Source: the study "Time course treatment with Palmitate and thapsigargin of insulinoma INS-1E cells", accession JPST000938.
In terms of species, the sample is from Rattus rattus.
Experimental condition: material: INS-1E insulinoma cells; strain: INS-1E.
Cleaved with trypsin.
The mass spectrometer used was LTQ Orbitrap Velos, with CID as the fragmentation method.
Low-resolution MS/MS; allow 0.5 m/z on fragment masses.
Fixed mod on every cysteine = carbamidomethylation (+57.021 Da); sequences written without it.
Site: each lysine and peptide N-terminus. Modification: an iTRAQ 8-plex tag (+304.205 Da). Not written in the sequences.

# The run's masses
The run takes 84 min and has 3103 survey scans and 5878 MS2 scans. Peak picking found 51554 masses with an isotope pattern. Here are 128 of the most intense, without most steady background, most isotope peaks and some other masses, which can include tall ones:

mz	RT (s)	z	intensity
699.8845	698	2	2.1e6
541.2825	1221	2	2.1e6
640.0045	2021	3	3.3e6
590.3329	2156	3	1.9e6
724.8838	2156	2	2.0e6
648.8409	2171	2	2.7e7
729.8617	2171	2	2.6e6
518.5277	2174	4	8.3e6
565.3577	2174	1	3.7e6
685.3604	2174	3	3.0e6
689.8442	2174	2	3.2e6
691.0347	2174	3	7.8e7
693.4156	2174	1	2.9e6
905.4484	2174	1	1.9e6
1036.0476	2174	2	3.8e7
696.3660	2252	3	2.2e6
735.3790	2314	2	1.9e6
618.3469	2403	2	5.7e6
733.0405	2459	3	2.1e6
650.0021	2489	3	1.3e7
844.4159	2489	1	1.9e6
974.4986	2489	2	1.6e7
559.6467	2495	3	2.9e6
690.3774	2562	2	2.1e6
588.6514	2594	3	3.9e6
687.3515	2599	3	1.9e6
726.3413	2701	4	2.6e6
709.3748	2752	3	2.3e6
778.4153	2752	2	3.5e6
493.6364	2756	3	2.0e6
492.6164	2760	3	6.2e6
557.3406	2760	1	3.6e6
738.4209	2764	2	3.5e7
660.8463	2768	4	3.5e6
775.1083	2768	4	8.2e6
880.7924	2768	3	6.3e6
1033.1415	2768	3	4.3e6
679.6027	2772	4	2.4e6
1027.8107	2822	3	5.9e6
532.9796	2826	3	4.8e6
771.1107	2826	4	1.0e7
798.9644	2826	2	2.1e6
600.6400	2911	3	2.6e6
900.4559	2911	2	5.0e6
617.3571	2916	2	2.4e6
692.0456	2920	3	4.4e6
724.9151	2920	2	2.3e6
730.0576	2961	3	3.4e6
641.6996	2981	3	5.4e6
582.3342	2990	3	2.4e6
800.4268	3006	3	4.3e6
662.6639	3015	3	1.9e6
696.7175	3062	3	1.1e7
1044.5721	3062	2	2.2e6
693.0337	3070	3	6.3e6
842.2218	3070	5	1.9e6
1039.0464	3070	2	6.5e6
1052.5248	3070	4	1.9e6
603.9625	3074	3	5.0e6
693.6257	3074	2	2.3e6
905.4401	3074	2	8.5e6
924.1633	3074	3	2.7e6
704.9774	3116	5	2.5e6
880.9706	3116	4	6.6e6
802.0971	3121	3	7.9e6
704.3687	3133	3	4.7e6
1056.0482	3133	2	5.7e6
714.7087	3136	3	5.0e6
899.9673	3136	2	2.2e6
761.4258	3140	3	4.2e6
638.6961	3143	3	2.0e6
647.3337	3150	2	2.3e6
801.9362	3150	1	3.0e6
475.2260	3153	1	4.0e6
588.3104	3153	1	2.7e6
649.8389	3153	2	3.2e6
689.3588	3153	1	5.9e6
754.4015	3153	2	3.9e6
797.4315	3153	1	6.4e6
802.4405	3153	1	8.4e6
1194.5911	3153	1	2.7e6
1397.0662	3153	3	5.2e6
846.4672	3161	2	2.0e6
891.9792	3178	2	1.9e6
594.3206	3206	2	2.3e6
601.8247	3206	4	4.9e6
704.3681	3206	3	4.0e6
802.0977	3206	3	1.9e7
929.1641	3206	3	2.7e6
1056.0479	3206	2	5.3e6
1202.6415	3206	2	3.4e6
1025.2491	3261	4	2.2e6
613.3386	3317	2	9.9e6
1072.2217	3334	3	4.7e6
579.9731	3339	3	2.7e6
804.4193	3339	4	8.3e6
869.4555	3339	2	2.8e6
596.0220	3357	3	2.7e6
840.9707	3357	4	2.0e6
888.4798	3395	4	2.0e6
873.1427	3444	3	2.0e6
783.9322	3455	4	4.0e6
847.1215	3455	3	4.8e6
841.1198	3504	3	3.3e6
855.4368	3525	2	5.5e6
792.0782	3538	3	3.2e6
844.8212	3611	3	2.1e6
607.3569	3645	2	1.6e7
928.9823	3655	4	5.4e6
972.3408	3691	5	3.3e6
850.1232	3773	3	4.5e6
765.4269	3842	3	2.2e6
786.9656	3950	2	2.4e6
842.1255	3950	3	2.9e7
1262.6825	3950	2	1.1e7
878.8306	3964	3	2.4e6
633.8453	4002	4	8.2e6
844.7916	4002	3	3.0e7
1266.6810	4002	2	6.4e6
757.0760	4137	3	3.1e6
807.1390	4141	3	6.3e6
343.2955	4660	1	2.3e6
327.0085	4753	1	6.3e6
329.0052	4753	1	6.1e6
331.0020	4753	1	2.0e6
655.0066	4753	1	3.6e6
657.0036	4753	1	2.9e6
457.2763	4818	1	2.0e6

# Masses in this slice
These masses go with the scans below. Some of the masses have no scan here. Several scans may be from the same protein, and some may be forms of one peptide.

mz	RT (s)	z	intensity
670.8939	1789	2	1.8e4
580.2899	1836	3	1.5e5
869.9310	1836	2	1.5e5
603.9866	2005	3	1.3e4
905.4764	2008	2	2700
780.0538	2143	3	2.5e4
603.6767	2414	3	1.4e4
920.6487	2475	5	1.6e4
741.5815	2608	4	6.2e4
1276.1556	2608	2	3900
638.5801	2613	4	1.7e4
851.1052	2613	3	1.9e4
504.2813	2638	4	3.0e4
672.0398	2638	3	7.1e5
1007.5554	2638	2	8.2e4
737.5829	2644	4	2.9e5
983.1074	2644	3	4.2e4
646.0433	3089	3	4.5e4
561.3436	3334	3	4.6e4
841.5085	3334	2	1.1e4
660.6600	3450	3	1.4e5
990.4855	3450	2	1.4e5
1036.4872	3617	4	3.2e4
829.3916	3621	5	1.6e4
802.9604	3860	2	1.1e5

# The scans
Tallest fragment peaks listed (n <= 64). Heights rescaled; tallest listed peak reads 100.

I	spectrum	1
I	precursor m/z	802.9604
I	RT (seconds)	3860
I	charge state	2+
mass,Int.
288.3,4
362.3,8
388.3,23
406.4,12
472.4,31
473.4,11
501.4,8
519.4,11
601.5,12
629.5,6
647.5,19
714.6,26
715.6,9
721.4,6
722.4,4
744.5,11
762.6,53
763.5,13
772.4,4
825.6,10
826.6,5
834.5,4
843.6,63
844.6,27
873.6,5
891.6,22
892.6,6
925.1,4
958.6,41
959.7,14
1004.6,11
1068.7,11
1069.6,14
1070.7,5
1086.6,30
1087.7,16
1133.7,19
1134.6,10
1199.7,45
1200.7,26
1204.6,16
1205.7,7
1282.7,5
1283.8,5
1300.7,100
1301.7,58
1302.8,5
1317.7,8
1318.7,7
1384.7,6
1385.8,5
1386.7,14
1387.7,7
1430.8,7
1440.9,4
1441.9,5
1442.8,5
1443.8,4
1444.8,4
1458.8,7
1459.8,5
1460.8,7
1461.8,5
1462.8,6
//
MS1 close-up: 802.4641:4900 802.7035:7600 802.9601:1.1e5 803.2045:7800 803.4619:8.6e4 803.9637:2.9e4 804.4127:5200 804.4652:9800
Ion assignments: 288.3 is y2 +LR | 472.4 is y4 +AI | 601.5 is y5 +E | 714.6 is y6 +I | 843.6 is y7 +E | 958.6 is y8 +D | 1086.6 is y9 +Q | 1199.7 is y10 +L | 406.4 is b1 +T | 519.4 is b2 +L | 647.5 is b3 +Q | 762.6 is b4 +D | 891.6 is b5 +E | 1004.6 is b6 +I | 1133.7 is b7 +E | 1204.6 is b8 +A | 1317.7 is b9 +I | 1430.8 is b10 +L | 825.6 is y7-H2O | 1068.7 is y9-H2O | 1069.6 is y9-NH3 | 501.4 is b2-H2O | 629.5 is b3-H2O | 744.5 is b4-H2O | 873.6 is b5-H2O | 1300.7 is b9-NH3 | 473.4 is y4 iso1 | 715.6 is y6 iso1 | 763.5 is b4 iso1 | 844.6 is y7 iso1 | 892.6 is b5 iso1 | 959.7 is y8 iso1 | 1070.7 is y9-NH3 iso1 | 1087.7 is y9 iso1 | 1134.6 is b7 iso1 | 1200.7 is y10 iso1 | 1205.7 is b8 iso1 | 1301.7 is b9-NH3 iso1 | 1318.7 is b9 iso1
Candidate peptides:
1) TLQDEIEAILR 0.99

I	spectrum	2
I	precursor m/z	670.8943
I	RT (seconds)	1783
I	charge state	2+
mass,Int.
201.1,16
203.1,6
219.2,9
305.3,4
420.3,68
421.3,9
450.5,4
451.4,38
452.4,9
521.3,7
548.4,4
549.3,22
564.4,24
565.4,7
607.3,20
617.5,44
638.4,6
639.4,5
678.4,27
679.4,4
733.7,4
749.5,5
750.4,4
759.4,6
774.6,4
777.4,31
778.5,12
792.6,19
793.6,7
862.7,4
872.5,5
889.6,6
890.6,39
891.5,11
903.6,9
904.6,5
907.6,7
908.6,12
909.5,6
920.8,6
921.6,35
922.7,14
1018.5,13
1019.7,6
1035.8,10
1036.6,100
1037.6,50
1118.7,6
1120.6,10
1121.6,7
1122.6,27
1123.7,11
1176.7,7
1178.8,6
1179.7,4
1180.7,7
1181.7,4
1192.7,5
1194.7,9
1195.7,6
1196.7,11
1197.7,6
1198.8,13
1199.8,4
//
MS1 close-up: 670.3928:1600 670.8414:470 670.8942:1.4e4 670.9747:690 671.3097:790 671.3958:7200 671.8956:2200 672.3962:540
Ion assignments: nothing assigned
Candidate peptides: unknown

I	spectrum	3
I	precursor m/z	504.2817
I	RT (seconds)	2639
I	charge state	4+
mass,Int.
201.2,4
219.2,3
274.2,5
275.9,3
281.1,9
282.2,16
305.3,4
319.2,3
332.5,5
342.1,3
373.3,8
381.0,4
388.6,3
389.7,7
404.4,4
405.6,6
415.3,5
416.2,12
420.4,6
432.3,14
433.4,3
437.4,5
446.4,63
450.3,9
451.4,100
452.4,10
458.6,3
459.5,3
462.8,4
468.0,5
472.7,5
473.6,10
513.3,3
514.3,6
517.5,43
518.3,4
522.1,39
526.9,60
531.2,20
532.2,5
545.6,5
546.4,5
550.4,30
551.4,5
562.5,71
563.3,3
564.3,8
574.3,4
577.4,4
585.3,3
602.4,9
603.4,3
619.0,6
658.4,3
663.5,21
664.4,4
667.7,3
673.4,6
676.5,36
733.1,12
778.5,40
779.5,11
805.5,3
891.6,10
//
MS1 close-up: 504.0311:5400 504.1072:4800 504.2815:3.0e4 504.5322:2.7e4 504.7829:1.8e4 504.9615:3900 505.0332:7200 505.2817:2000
Ion assignments: 451.4 is y1 +K | 550.4 is y2 +V | 663.5 is y3 +L | 526.9 is y7^2+ | 562.5 is y8^2+ +A | 619.0 is y9^2+ +I | 420.4 is b1 +D | 564.3 is b3 +SG | 778.5 is b5 +VD | 891.6 is b6 +I | 446.4 is b6^2+ | 517.5 is b8^2+ +AA | 733.1 is b12^2+ | 676.5 is b11^2+ or y10^2+ | 452.4 is y1 iso1 | 551.4 is y2 iso1 | 664.4 is y3 iso1 | 779.5 is b5 iso1
Candidate peptides:
1) DSGVDIAAGNM(+15.99)LVK 0.99

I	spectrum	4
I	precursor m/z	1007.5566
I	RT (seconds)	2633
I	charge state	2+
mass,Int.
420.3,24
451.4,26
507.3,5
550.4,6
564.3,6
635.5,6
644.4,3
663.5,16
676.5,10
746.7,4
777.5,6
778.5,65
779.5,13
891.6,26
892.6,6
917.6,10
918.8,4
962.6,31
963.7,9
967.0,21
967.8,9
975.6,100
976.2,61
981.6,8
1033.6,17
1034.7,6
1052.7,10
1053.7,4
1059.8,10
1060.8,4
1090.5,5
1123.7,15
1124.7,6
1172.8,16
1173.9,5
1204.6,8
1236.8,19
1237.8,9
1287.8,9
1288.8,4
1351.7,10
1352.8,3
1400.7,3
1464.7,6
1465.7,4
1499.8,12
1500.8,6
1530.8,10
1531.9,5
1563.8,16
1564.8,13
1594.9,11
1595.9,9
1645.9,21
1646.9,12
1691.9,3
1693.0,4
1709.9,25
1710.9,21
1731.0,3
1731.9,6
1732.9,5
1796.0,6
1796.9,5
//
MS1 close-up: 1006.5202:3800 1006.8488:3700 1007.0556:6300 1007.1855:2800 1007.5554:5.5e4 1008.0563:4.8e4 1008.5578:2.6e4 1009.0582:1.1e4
Same neutral mass as scan 3, at another charge and at about the same time. The peaks in common include scan 3's b1, b3, b5, b6, y1 and y2.
Ion assignments: 451.4 is y1 +K | 550.4 is y2 +V | 981.6 is y6 | 1052.7 is y7 +A | 1123.7 is y8 +A | 1236.8 is y9 +I | 676.5 is y10^2+ +D | 1594.9 is y13 +SGV | 420.3 is b1 +D | 507.3 is b2 +S | 564.3 is b3 +G | 778.5 is b5 +VD | 891.6 is b6 +I | 962.6 is b7 +A | 1033.6 is b8 +A | 1090.5 is b9 +G | 1204.6 is b10 +N | 1351.7 is b11 +M(+15.99) | 1464.7 is b12 +L | 1563.8 is b13 +V | 635.5 is a4 | 663.5 is b4 or y3 | 779.5 is b5 iso1 | 892.6 is b6 iso1 | 1053.7 is y7 iso1 | 1124.7 is y8 iso1 | 1237.8 is y9 iso1 | 1352.8 is b11 iso1 | 1465.7 is b12 iso1 | 1564.8 is b13 iso1 | 1595.9 is y13 iso1
Candidate peptides:
1) DSGVDIAAGNM(+15.99)LVK 0.99

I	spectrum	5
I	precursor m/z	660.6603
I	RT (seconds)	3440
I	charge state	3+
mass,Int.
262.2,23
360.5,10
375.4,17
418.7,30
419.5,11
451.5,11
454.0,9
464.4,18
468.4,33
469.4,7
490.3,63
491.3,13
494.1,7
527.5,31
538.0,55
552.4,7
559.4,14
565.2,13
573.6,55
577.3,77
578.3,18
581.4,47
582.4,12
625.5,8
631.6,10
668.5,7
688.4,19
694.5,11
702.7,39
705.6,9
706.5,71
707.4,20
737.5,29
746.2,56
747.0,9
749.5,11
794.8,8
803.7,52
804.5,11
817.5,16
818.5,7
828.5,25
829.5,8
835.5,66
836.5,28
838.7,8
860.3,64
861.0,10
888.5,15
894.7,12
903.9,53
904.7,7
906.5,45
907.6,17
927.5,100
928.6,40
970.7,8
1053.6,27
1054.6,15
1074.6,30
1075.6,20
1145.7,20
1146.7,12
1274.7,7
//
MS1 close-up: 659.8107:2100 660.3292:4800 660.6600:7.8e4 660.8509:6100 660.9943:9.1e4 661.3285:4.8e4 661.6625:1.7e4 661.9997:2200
Ion assignments: 262.2 is y2 +SR | 375.4 is y3 +L | 490.3 is y4 +D | 577.3 is y5 +S | 706.5 is y6 +E | 835.5 is y7 +E | 906.5 is y8 +A | 454.0 is y8^2+ | 1053.6 is y9 +F | 527.5 is y9^2+ | 468.4 is b1 +Y | 581.4 is b2 +I | 668.5 is b3 +S | 828.5 is b4 +C | 927.5 is b5 +V | 464.4 is b5^2+ | 1074.6 is b6 +F | 538.0 is b6^2+ | 1145.7 is b7 +A | 573.6 is b7^2+ | 1274.7 is b8 +E | 702.7 is b9^2+ +E | 746.2 is b10^2+ +S | 803.7 is b11^2+ +D | 860.3 is b12^2+ +L | 903.9 is b13^2+ +S | 559.4 is y5-H2O | 688.4 is y6-H2O | 888.5 is y8-H2O | 894.7 is b13-H2O^2+ | 469.4 is b1 iso1 | 491.3 is y4 iso1 | 578.3 is y5 iso1 | 582.4 is b2 iso1 | 707.4 is y6 iso1 | 829.5 is b4 iso1 | 836.5 is y7 iso1 | 907.6 is y8 iso1 | 928.6 is b5 iso1 | 1054.6 is y9 iso1 | 1075.6 is b6 iso1 | 1146.7 is b7 iso1
Candidate peptides:
1) YISCVFAEESDLSR 0.99

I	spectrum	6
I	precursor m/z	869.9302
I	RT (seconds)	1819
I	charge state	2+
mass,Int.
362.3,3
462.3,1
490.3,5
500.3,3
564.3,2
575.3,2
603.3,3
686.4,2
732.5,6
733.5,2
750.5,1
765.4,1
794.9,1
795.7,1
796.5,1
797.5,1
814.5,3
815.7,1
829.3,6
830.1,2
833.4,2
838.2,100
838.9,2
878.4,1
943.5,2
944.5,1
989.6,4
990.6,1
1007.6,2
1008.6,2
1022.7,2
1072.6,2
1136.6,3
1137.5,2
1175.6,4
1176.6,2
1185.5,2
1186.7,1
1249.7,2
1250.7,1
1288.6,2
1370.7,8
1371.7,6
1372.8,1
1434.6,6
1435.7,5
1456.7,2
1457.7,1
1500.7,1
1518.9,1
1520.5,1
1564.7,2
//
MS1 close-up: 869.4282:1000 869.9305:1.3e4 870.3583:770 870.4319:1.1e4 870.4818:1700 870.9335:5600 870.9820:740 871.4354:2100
Ion assignments: 1007.6 is y8 | 1136.6 is y9 +E | 1249.7 is y10 +I | 362.3 is b1 +G | 490.3 is b2 +Q | 603.3 is b3 +I | 732.5 is b4 +E | 989.6 is b6 +EQ | 1175.6 is b8 +GE | 733.5 is b4 iso1 | 990.6 is b6 iso1 | 1008.6 is y8 iso1 | 1137.5 is y9 iso1 | 1176.6 is b8 iso1 | 1250.7 is y10 iso1
Candidate peptides:
1) GQIEEQGELM(+15.99)ER 0.99

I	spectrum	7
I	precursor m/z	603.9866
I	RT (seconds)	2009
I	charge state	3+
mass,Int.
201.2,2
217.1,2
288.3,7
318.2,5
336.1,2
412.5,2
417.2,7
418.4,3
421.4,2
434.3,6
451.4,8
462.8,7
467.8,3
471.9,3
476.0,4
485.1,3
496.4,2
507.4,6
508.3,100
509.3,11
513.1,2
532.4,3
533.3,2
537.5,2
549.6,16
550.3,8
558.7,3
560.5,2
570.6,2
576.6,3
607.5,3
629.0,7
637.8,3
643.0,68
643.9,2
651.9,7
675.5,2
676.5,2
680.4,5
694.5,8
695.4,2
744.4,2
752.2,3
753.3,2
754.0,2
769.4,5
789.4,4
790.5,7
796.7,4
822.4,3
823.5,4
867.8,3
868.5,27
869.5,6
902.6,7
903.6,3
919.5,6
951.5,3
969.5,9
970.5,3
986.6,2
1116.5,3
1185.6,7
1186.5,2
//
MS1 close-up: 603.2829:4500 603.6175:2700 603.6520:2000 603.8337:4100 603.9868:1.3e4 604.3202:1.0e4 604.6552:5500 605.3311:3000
Ion assignments: 451.4 is y1 +K | 607.5 is b3 +MGN | 969.5 is b7 | 651.9 is b9^2+ +FW | 680.4 is b10^2+ +G | 434.3 is y1-NH3 | 823.5 is y4-H2O | 951.5 is b7-H2O | 643.0 is b9-H2O^2+ | 508.3 is y2 or y6^2+ | 549.6 is b8-H2O^2+ or y7-H2O^2+ | 970.5 is b7 iso1
Candidate peptides:
1) MGNSTSSFWGK 0.98

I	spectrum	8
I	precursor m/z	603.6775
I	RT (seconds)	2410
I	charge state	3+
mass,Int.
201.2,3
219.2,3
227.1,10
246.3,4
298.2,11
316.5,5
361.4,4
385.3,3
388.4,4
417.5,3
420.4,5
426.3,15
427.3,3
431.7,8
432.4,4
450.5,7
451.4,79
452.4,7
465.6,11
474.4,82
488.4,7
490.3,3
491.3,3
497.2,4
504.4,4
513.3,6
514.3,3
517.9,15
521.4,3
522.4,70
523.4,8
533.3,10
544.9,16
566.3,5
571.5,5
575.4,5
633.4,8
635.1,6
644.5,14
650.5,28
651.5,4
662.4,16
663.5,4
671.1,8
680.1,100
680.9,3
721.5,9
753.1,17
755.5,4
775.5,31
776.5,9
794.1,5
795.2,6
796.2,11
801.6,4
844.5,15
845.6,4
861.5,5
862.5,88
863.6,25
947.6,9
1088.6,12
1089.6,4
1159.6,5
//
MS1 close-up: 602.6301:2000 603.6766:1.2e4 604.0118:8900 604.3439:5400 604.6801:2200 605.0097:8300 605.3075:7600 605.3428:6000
Ion assignments: 451.4 is y1 +K | 522.4 is y2 +A | 650.5 is y3 +Q | 721.5 is y4 +A | 361.4 is y4^2+ | 947.6 is y6 +PE | 474.4 is y6^2+ | 517.9 is y7^2+ +S | 420.4 is b1 +D | 533.3 is b2 +I | 662.4 is b3 +E | 775.5 is b4 +L | 862.5 is b5 +S | 1088.6 is b7 +PE | 544.9 is b7^2+ | 1159.6 is b8 +A | 644.5 is b9^2+ +Q | 680.1 is b10^2+ +A | 504.4 is y2-H2O | 633.4 is y3-NH3 | 844.5 is b5-H2O | 671.1 is b10-H2O^2+ | 452.4 is y1 iso1 | 523.4 is y2 iso1 | 651.5 is y3 iso1 | 663.5 is b3 iso1 | 776.5 is b4 iso1 | 845.6 is b5-H2O iso1 | 863.6 is b5 iso1 | 1089.6 is b7 iso1
Candidate peptides:
1) DIELSPEAQAK 0.99

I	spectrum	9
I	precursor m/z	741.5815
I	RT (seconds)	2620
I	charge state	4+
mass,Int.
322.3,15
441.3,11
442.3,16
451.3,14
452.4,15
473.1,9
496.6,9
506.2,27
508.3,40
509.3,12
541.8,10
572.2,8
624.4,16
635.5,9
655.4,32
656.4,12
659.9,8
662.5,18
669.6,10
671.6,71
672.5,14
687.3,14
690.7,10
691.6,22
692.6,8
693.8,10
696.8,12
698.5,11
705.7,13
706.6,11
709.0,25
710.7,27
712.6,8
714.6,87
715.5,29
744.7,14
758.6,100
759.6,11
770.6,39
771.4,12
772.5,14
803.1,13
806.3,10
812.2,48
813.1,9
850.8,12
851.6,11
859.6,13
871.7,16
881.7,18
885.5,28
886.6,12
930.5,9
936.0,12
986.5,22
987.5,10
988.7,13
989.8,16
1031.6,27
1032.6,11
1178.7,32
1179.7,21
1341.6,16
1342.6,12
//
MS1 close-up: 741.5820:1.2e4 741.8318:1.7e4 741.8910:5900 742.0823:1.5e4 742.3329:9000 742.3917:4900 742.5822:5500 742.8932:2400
Ion assignments: nothing assigned
Candidate peptides: no peptide assigned

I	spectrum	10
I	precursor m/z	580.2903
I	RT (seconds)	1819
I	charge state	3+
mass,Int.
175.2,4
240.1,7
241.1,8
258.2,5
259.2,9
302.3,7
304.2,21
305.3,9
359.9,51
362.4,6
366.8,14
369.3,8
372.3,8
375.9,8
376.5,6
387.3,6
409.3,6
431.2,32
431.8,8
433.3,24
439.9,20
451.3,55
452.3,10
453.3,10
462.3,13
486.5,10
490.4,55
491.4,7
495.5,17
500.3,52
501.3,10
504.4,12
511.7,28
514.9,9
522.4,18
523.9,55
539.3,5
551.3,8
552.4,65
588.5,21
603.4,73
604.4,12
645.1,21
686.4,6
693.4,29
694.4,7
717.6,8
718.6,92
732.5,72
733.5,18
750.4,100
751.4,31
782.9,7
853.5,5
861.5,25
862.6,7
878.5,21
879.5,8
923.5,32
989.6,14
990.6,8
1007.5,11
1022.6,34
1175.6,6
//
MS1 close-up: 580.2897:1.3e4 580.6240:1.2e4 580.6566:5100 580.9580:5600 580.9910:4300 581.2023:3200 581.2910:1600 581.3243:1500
The same neutral mass as scan 6, in a different charge state and at about the same time. The peaks in common include that scan's b1, b2, b3, b4, b6, b8 and y8.
Ion assignments: 175.2 is y1 +R | 304.2 is y2 +E | 451.3 is y3 +M(+15.99) | 693.4 is y5 +EL | 750.4 is y6 +G | 375.9 is y6^2+ | 878.5 is y7 +Q | 439.9 is y7^2+ | 1007.5 is y8 +E | 504.4 is y8^2+ | 362.4 is b1 +G | 490.4 is b2 +Q | 603.4 is b3 +I | 302.3 is b3^2+ | 732.5 is b4 +E | 861.5 is b5 +E | 989.6 is b6 +Q | 523.9 is b7^2+ +G | 1175.6 is b8 +E | 588.5 is b8^2+ | 645.1 is b9^2+ +L | 718.6 is b10^2+ +M(+15.99) | 782.9 is b11^2+ +E | 433.3 is y3-H2O | 486.5 is b6-H2O^2+ | 514.9 is b7-H2O^2+ | 462.3 is a2 | 366.8 is y6-H2O^2+ or b4^2+ | 495.5 is b6^2+ or y8-H2O^2+ | 452.3 is y3 iso1 | 491.4 is b2 iso1 | 604.4 is b3 iso1 | 694.4 is y5 iso1 | 733.5 is b4 iso1 | 751.4 is y6 iso1 | 862.6 is b5 iso1 | 879.5 is y7 iso1 | 990.6 is b6 iso1
Candidate peptides:
1) GQIEEQGELM(+15.99)ER 0.99

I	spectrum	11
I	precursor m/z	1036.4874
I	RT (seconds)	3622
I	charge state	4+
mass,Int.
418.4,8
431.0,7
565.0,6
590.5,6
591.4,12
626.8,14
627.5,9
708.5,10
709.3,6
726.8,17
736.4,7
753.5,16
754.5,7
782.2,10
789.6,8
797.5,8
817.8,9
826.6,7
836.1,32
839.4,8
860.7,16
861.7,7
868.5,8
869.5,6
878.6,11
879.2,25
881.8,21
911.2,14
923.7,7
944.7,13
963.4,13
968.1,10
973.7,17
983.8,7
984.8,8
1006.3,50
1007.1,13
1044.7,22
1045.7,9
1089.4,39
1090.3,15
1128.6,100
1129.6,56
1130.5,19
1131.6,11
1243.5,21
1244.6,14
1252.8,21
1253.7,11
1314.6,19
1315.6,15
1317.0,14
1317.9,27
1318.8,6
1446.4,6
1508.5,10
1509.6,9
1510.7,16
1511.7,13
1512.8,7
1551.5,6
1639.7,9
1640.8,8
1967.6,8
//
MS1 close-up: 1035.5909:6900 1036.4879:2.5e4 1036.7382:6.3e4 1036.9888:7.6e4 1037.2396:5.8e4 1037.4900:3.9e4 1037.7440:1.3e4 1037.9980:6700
Ion assignments: 753.5 is y6 | 868.5 is y7 +D | 1128.6 is y9 +PY | 565.0 is y9^2+ | 1243.5 is y10 +D | 1314.6 is y11 +A | 1510.7 is y13 +PV | 1639.7 is y14 +E | 1446.4 is y24^2+ | 418.4 is b1 +I | 590.5 is b3 +TA | 789.6 is b5 +AQ | 860.7 is b6 +A | 431.0 is b6^2+ | 973.7 is b7 +L | 1044.7 is b8 +A | 591.4 is b9^2+ +H | 626.8 is b10^2+ +A | 708.5 is b11^2+ +Y | 782.2 is b12^2+ +F | 817.8 is b13^2+ +A | 881.8 is b14^2+ +Q | 963.4 is b15^2+ +Y | 1089.4 is b17^2+ +HD | 726.8 is b17^3+ | 797.5 is b19^3+ +PD | 911.2 is b22^3+ +DEP | 1508.5 is b25^2+ +VAD | 1006.3 is b25^3+ | 736.4 is y6-NH3 | 1252.8 is b10 or b20^2+ | 754.5 is y6 iso1 | 861.7 is b6 iso1 | 1045.7 is b8 iso1 | 1129.6 is y9 iso1 | 1244.6 is y10 iso1 | 1315.6 is y11 iso1 | 1511.7 is y13 iso1 | 1640.8 is y14 iso1
Candidate peptides:
1) ITAAQALAHAYFAQYHDPDDEPVADPYDQSFESR 0.99

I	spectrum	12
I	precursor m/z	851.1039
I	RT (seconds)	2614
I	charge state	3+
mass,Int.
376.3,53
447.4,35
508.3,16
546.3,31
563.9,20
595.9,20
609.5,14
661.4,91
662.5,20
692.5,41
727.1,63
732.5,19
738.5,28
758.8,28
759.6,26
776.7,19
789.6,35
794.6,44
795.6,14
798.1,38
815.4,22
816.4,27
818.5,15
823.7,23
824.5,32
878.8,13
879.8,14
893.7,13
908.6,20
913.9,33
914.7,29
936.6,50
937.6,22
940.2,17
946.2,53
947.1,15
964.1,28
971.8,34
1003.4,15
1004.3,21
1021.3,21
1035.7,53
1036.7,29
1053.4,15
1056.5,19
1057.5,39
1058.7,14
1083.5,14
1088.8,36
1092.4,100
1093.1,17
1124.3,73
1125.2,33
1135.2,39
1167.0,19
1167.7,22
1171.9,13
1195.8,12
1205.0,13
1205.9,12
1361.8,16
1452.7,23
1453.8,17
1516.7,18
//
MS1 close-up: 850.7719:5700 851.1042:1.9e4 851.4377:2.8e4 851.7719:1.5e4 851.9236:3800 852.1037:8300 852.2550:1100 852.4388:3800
Ion assignments: 508.3 is y2 +GK | 609.5 is y3 +T | 794.6 is y5 +GQ | 893.7 is y6 +V | 1516.7 is y11 | 758.8 is y11^2+ | 946.2 is y15^2+ | 1053.4 is y17^2+ +VD | 1088.8 is y18^2+ +A | 376.3 is b1 +A | 447.4 is b2 +A | 546.3 is b3 +V | 661.4 is b4 +D | 732.5 is b5 +A | 789.6 is b6 +G | 936.6 is b7 +F | 1035.7 is b8 +V | 692.5 is b11^2+ +PND(+21.98) | 879.8 is b14^2+ +M(+15.99)QV | 971.8 is b16^2+ +GQ | 662.5 is b4 iso1 | 795.6 is y5 iso1 | 937.6 is b7 iso1 | 1036.7 is b8 iso1
Candidate peptides:
1) AAVDAGFVPNDM(+15.99)QVGQTGK with a sodium ion in place of a proton (+21.982 Da); the site is not settled 0.85
2) something unlisted 0.15

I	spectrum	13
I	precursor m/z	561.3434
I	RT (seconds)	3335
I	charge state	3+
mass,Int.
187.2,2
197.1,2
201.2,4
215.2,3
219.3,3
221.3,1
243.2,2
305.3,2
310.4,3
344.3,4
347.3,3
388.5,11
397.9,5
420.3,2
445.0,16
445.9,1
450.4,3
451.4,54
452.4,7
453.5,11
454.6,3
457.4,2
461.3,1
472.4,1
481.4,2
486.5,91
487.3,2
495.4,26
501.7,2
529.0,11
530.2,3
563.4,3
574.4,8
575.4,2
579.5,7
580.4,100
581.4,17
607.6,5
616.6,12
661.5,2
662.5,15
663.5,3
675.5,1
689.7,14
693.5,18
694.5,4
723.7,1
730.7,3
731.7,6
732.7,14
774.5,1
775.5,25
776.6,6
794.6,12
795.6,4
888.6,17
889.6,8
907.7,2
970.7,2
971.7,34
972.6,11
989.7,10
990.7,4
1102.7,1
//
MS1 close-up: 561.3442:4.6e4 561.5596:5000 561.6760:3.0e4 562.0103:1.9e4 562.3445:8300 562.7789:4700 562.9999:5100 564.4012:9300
Ion assignments: 451.4 is y1 +K | 580.4 is y2 +E | 693.5 is y3 +L | 347.3 is y3^2+ | 794.6 is y4 +T | 397.9 is y4^2+ | 907.7 is y5 +L | 420.3 is b1 +D | 662.5 is b3 +EI | 775.5 is b4 +L | 388.5 is b4^2+ | 888.6 is b5 +L | 445.0 is b5^2+ | 989.7 is b6 +T | 495.4 is b6^2+ | 1102.7 is b7 +L | 616.6 is b8^2+ +E | 563.4 is y2-NH3 | 971.7 is b6-H2O | 486.5 is b6-H2O^2+ | 607.6 is b8-H2O^2+ | 452.4 is y1 iso1 | 581.4 is y2 iso1 | 663.5 is b3 iso1 | 694.5 is y3 iso1 | 795.6 is y4 iso1 | 972.6 is b6-H2O iso1 | 990.7 is b6 iso1
Candidate peptides:
1) DEILLTLEK 0.99

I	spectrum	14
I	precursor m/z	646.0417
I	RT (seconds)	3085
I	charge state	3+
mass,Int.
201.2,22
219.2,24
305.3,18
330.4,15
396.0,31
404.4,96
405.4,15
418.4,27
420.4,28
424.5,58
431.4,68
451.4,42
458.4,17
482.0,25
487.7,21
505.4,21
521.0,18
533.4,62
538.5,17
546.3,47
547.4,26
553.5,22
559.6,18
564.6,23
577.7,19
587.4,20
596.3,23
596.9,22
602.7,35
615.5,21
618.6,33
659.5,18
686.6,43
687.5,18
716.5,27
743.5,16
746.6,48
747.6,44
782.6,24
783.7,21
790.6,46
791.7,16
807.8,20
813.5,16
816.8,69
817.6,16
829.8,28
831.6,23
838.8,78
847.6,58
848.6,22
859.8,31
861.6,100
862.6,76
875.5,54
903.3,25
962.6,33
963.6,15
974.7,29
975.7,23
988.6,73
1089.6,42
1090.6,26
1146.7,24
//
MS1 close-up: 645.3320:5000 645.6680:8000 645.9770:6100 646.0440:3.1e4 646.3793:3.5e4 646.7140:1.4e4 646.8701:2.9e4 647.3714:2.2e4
Ion assignments: 790.6 is y4 | 396.0 is y4^2+ | 847.6 is y5 +G | 424.5 is y5^2+ | 962.6 is y6 +D | 482.0 is y6^2+ | 538.5 is y7^2+ +L | 596.3 is y8^2+ +D | 716.5 is y10^2+ +QL | 404.4 is b1 +V | 505.4 is b2 +T | 746.6 is b4 +QL | 861.6 is b5 +D | 974.7 is b6 +L | 1089.6 is b7 +D | 1146.7 is b8 +G | 838.8 is b10^2+ +PK | 903.3 is b11^2+ +E | 615.5 is b3-H2O | 829.8 is b10-H2O^2+ | 405.4 is b1 iso1 | 791.7 is y4 iso1 | 848.6 is y5 iso1 | 963.6 is y6 iso1 | 975.7 is b6 iso1 | 1090.6 is b7 iso1
Candidate peptides:
1) VTQLDLDGPKEL 0.99

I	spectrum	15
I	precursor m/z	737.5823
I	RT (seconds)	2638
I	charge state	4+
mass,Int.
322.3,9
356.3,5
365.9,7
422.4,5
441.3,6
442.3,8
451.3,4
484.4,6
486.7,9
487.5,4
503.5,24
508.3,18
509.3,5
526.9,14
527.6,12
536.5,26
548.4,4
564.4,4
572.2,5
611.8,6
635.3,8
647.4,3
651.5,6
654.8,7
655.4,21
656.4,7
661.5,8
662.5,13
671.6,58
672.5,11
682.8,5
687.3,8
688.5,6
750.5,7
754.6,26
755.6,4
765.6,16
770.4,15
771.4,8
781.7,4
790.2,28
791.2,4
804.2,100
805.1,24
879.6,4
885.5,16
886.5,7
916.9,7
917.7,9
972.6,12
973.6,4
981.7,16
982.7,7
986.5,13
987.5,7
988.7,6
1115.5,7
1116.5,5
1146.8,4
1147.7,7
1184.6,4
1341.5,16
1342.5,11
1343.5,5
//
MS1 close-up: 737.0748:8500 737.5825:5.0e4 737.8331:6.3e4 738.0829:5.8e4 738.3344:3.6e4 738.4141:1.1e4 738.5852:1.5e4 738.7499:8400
Ion assignments: 322.3 is y2 +FR | 451.3 is y3 +E | 508.3 is y4 +G | 655.4 is y5 +F | 770.4 is y6 +D | 885.5 is y7 +D | 986.5 is y8 +T | 1115.5 is y9 +E | 1341.5 is y11 +PE | 671.6 is y11^2+ | 442.3 is b1 +H | 365.9 is b3^2+ +CQ | 422.4 is b4^2+ +L | 972.6 is b5 +E | 486.7 is b5^2+ | 1184.6 is b7 +PD | 661.5 is b8^2+ +H | 754.6 is b10^2+ +EG | 804.2 is b11^2+ +V | 536.5 is b11^3+ | 916.9 is b13^2+ +PE | 981.7 is b14^2+ +E | 662.5 is y11-H2O^2+ | 509.3 is y4 iso1 | 656.4 is y5 iso1 | 771.4 is y6 iso1 | 886.5 is y7 iso1 | 973.6 is b5 iso1 | 987.5 is y8 iso1 | 1116.5 is y9 iso1 | 1342.5 is y11 iso1
Candidate peptides:
1) HCQLEPDHEGVPEETDDFGEFR 0.99

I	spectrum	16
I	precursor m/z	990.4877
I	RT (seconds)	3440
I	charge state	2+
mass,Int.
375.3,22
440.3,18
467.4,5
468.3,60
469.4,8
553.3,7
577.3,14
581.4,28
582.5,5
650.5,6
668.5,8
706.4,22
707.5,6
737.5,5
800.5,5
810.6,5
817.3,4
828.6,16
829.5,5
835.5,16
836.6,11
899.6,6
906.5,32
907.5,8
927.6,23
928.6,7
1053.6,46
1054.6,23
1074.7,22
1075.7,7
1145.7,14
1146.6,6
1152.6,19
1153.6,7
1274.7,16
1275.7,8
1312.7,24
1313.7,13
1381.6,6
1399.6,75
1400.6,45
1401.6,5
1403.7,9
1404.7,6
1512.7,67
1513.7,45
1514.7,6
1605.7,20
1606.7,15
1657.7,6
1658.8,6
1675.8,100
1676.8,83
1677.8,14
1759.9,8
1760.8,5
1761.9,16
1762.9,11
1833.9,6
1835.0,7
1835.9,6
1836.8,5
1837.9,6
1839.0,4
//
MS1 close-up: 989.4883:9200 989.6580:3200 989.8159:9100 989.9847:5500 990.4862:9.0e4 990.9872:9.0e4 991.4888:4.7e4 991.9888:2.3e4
The same neutral mass as scan 5, in a different charge state and at about the same time. The peaks in common include scan 5's b7, b8, y3, y5, y6, y7, y8 and y9.
Ion assignments: 375.3 is y3 +LSR | 577.3 is y5 +SD | 706.4 is y6 +E | 835.5 is y7 +E | 906.5 is y8 +A | 1053.6 is y9 +F | 1152.6 is y10 +V | 1312.7 is y11 +C | 1399.6 is y12 +S | 1512.7 is y13 +I | 468.3 is b1 +Y | 581.4 is b2 +I | 668.5 is b3 +S | 828.6 is b4 +C | 927.6 is b5 +V | 1074.7 is b6 +F | 1145.7 is b7 +A | 1274.7 is b8 +E | 1403.7 is b9 +E | 1605.7 is b11 +SD | 817.3 is y7-H2O | 1381.6 is y12-H2O | 650.5 is b3-H2O | 440.3 is a1 | 553.3 is a2 | 800.5 is a4 | 899.6 is a5 | 469.4 is b1 iso1 | 582.5 is b2 iso1 | 707.5 is y6 iso1 | 829.5 is b4 iso1 | 907.5 is y8 iso1 | 928.6 is b5 iso1 | 1054.6 is y9 iso1 | 1075.7 is b6 iso1 | 1146.6 is b7 iso1 | 1153.6 is y10 iso1 | 1275.7 is b8 iso1 | 1313.7 is y11 iso1 | 1400.6 is y12 iso1 | 1404.7 is b9 iso1 | 1513.7 is y13 iso1 | 1606.7 is b11 iso1
Candidate peptides:
1) YISCVFAEESDLSR 0.99

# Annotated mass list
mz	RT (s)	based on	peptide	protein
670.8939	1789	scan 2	unknown	-
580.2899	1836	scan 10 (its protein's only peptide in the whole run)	GQIEEQGELM(+15.99)ER	Prpf6 (rests on one peptide)
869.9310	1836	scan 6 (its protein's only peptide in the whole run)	GQIEEQGELM(+15.99)ER	Prpf6 (rests on one peptide)
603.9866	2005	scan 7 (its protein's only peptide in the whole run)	MGNSTSSFWGK	Glrx2 (rests on one peptide)
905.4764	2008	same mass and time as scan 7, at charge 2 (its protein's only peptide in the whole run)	MGNSTSSFWGK	Glrx2 (rests on one peptide)
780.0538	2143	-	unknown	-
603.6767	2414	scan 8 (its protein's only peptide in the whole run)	DIELSPEAQAK	Mthfd1l (rests on one peptide)
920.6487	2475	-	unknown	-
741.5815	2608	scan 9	unknown	-
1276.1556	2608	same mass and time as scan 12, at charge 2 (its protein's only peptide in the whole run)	AAVDAGFVPNDM(+15.99)QVGQTGK with a sodium ion in place of a proton (+21.982 Da) (unlocalised)	Etfa (rests on one peptide)
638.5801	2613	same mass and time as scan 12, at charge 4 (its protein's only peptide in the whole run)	AAVDAGFVPNDM(+15.99)QVGQTGK, carrying a sodium ion in place of a proton (+21.982 Da) at an undetermined site	Etfa (rests on one peptide)
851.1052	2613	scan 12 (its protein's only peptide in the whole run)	AAVDAGFVPNDM(+15.99)QVGQTGK with a sodium ion in place of a proton (+21.982 Da) (unlocalised)	Etfa (rests on one peptide)
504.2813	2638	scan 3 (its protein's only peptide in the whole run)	DSGVDIAAGNM(+15.99)LVK	Gart (rests on one peptide)
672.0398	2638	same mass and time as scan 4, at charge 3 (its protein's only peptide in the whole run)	DSGVDIAAGNM(+15.99)LVK	Gart (rests on one peptide)
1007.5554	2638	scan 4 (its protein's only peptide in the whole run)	DSGVDIAAGNM(+15.99)LVK	Gart (rests on one peptide)
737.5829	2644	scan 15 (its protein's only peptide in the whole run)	HCQLEPDHEGVPEETDDFGEFR	Tnpo3 (rests on one peptide)
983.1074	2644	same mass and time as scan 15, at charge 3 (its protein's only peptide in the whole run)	HCQLEPDHEGVPEETDDFGEFR	Tnpo3 (rests on one peptide)
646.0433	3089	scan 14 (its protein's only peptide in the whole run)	VTQLDLDGPKEL	Pdap1 (rests on one peptide)
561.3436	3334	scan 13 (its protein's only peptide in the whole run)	DEILLTLEK	Pmpca (rests on one peptide)
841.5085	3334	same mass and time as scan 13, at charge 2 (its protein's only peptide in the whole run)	DEILLTLEK	Pmpca (rests on one peptide)
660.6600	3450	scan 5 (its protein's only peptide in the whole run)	YISCVFAEESDLSR	Gtf3c1 (rests on one peptide)
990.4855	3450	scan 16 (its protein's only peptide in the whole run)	YISCVFAEESDLSR	Gtf3c1 (rests on one peptide)
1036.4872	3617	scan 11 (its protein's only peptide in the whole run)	ITAAQALAHAYFAQYHDPDDEPVADPYDQSFESR	Mapk14 (rests on one peptide)
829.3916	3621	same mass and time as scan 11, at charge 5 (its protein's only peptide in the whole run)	ITAAQALAHAYFAQYHDPDDEPVADPYDQSFESR	Mapk14 (rests on one peptide)
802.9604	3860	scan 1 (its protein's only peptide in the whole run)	TLQDEIEAILR	Mtr (rests on one peptide)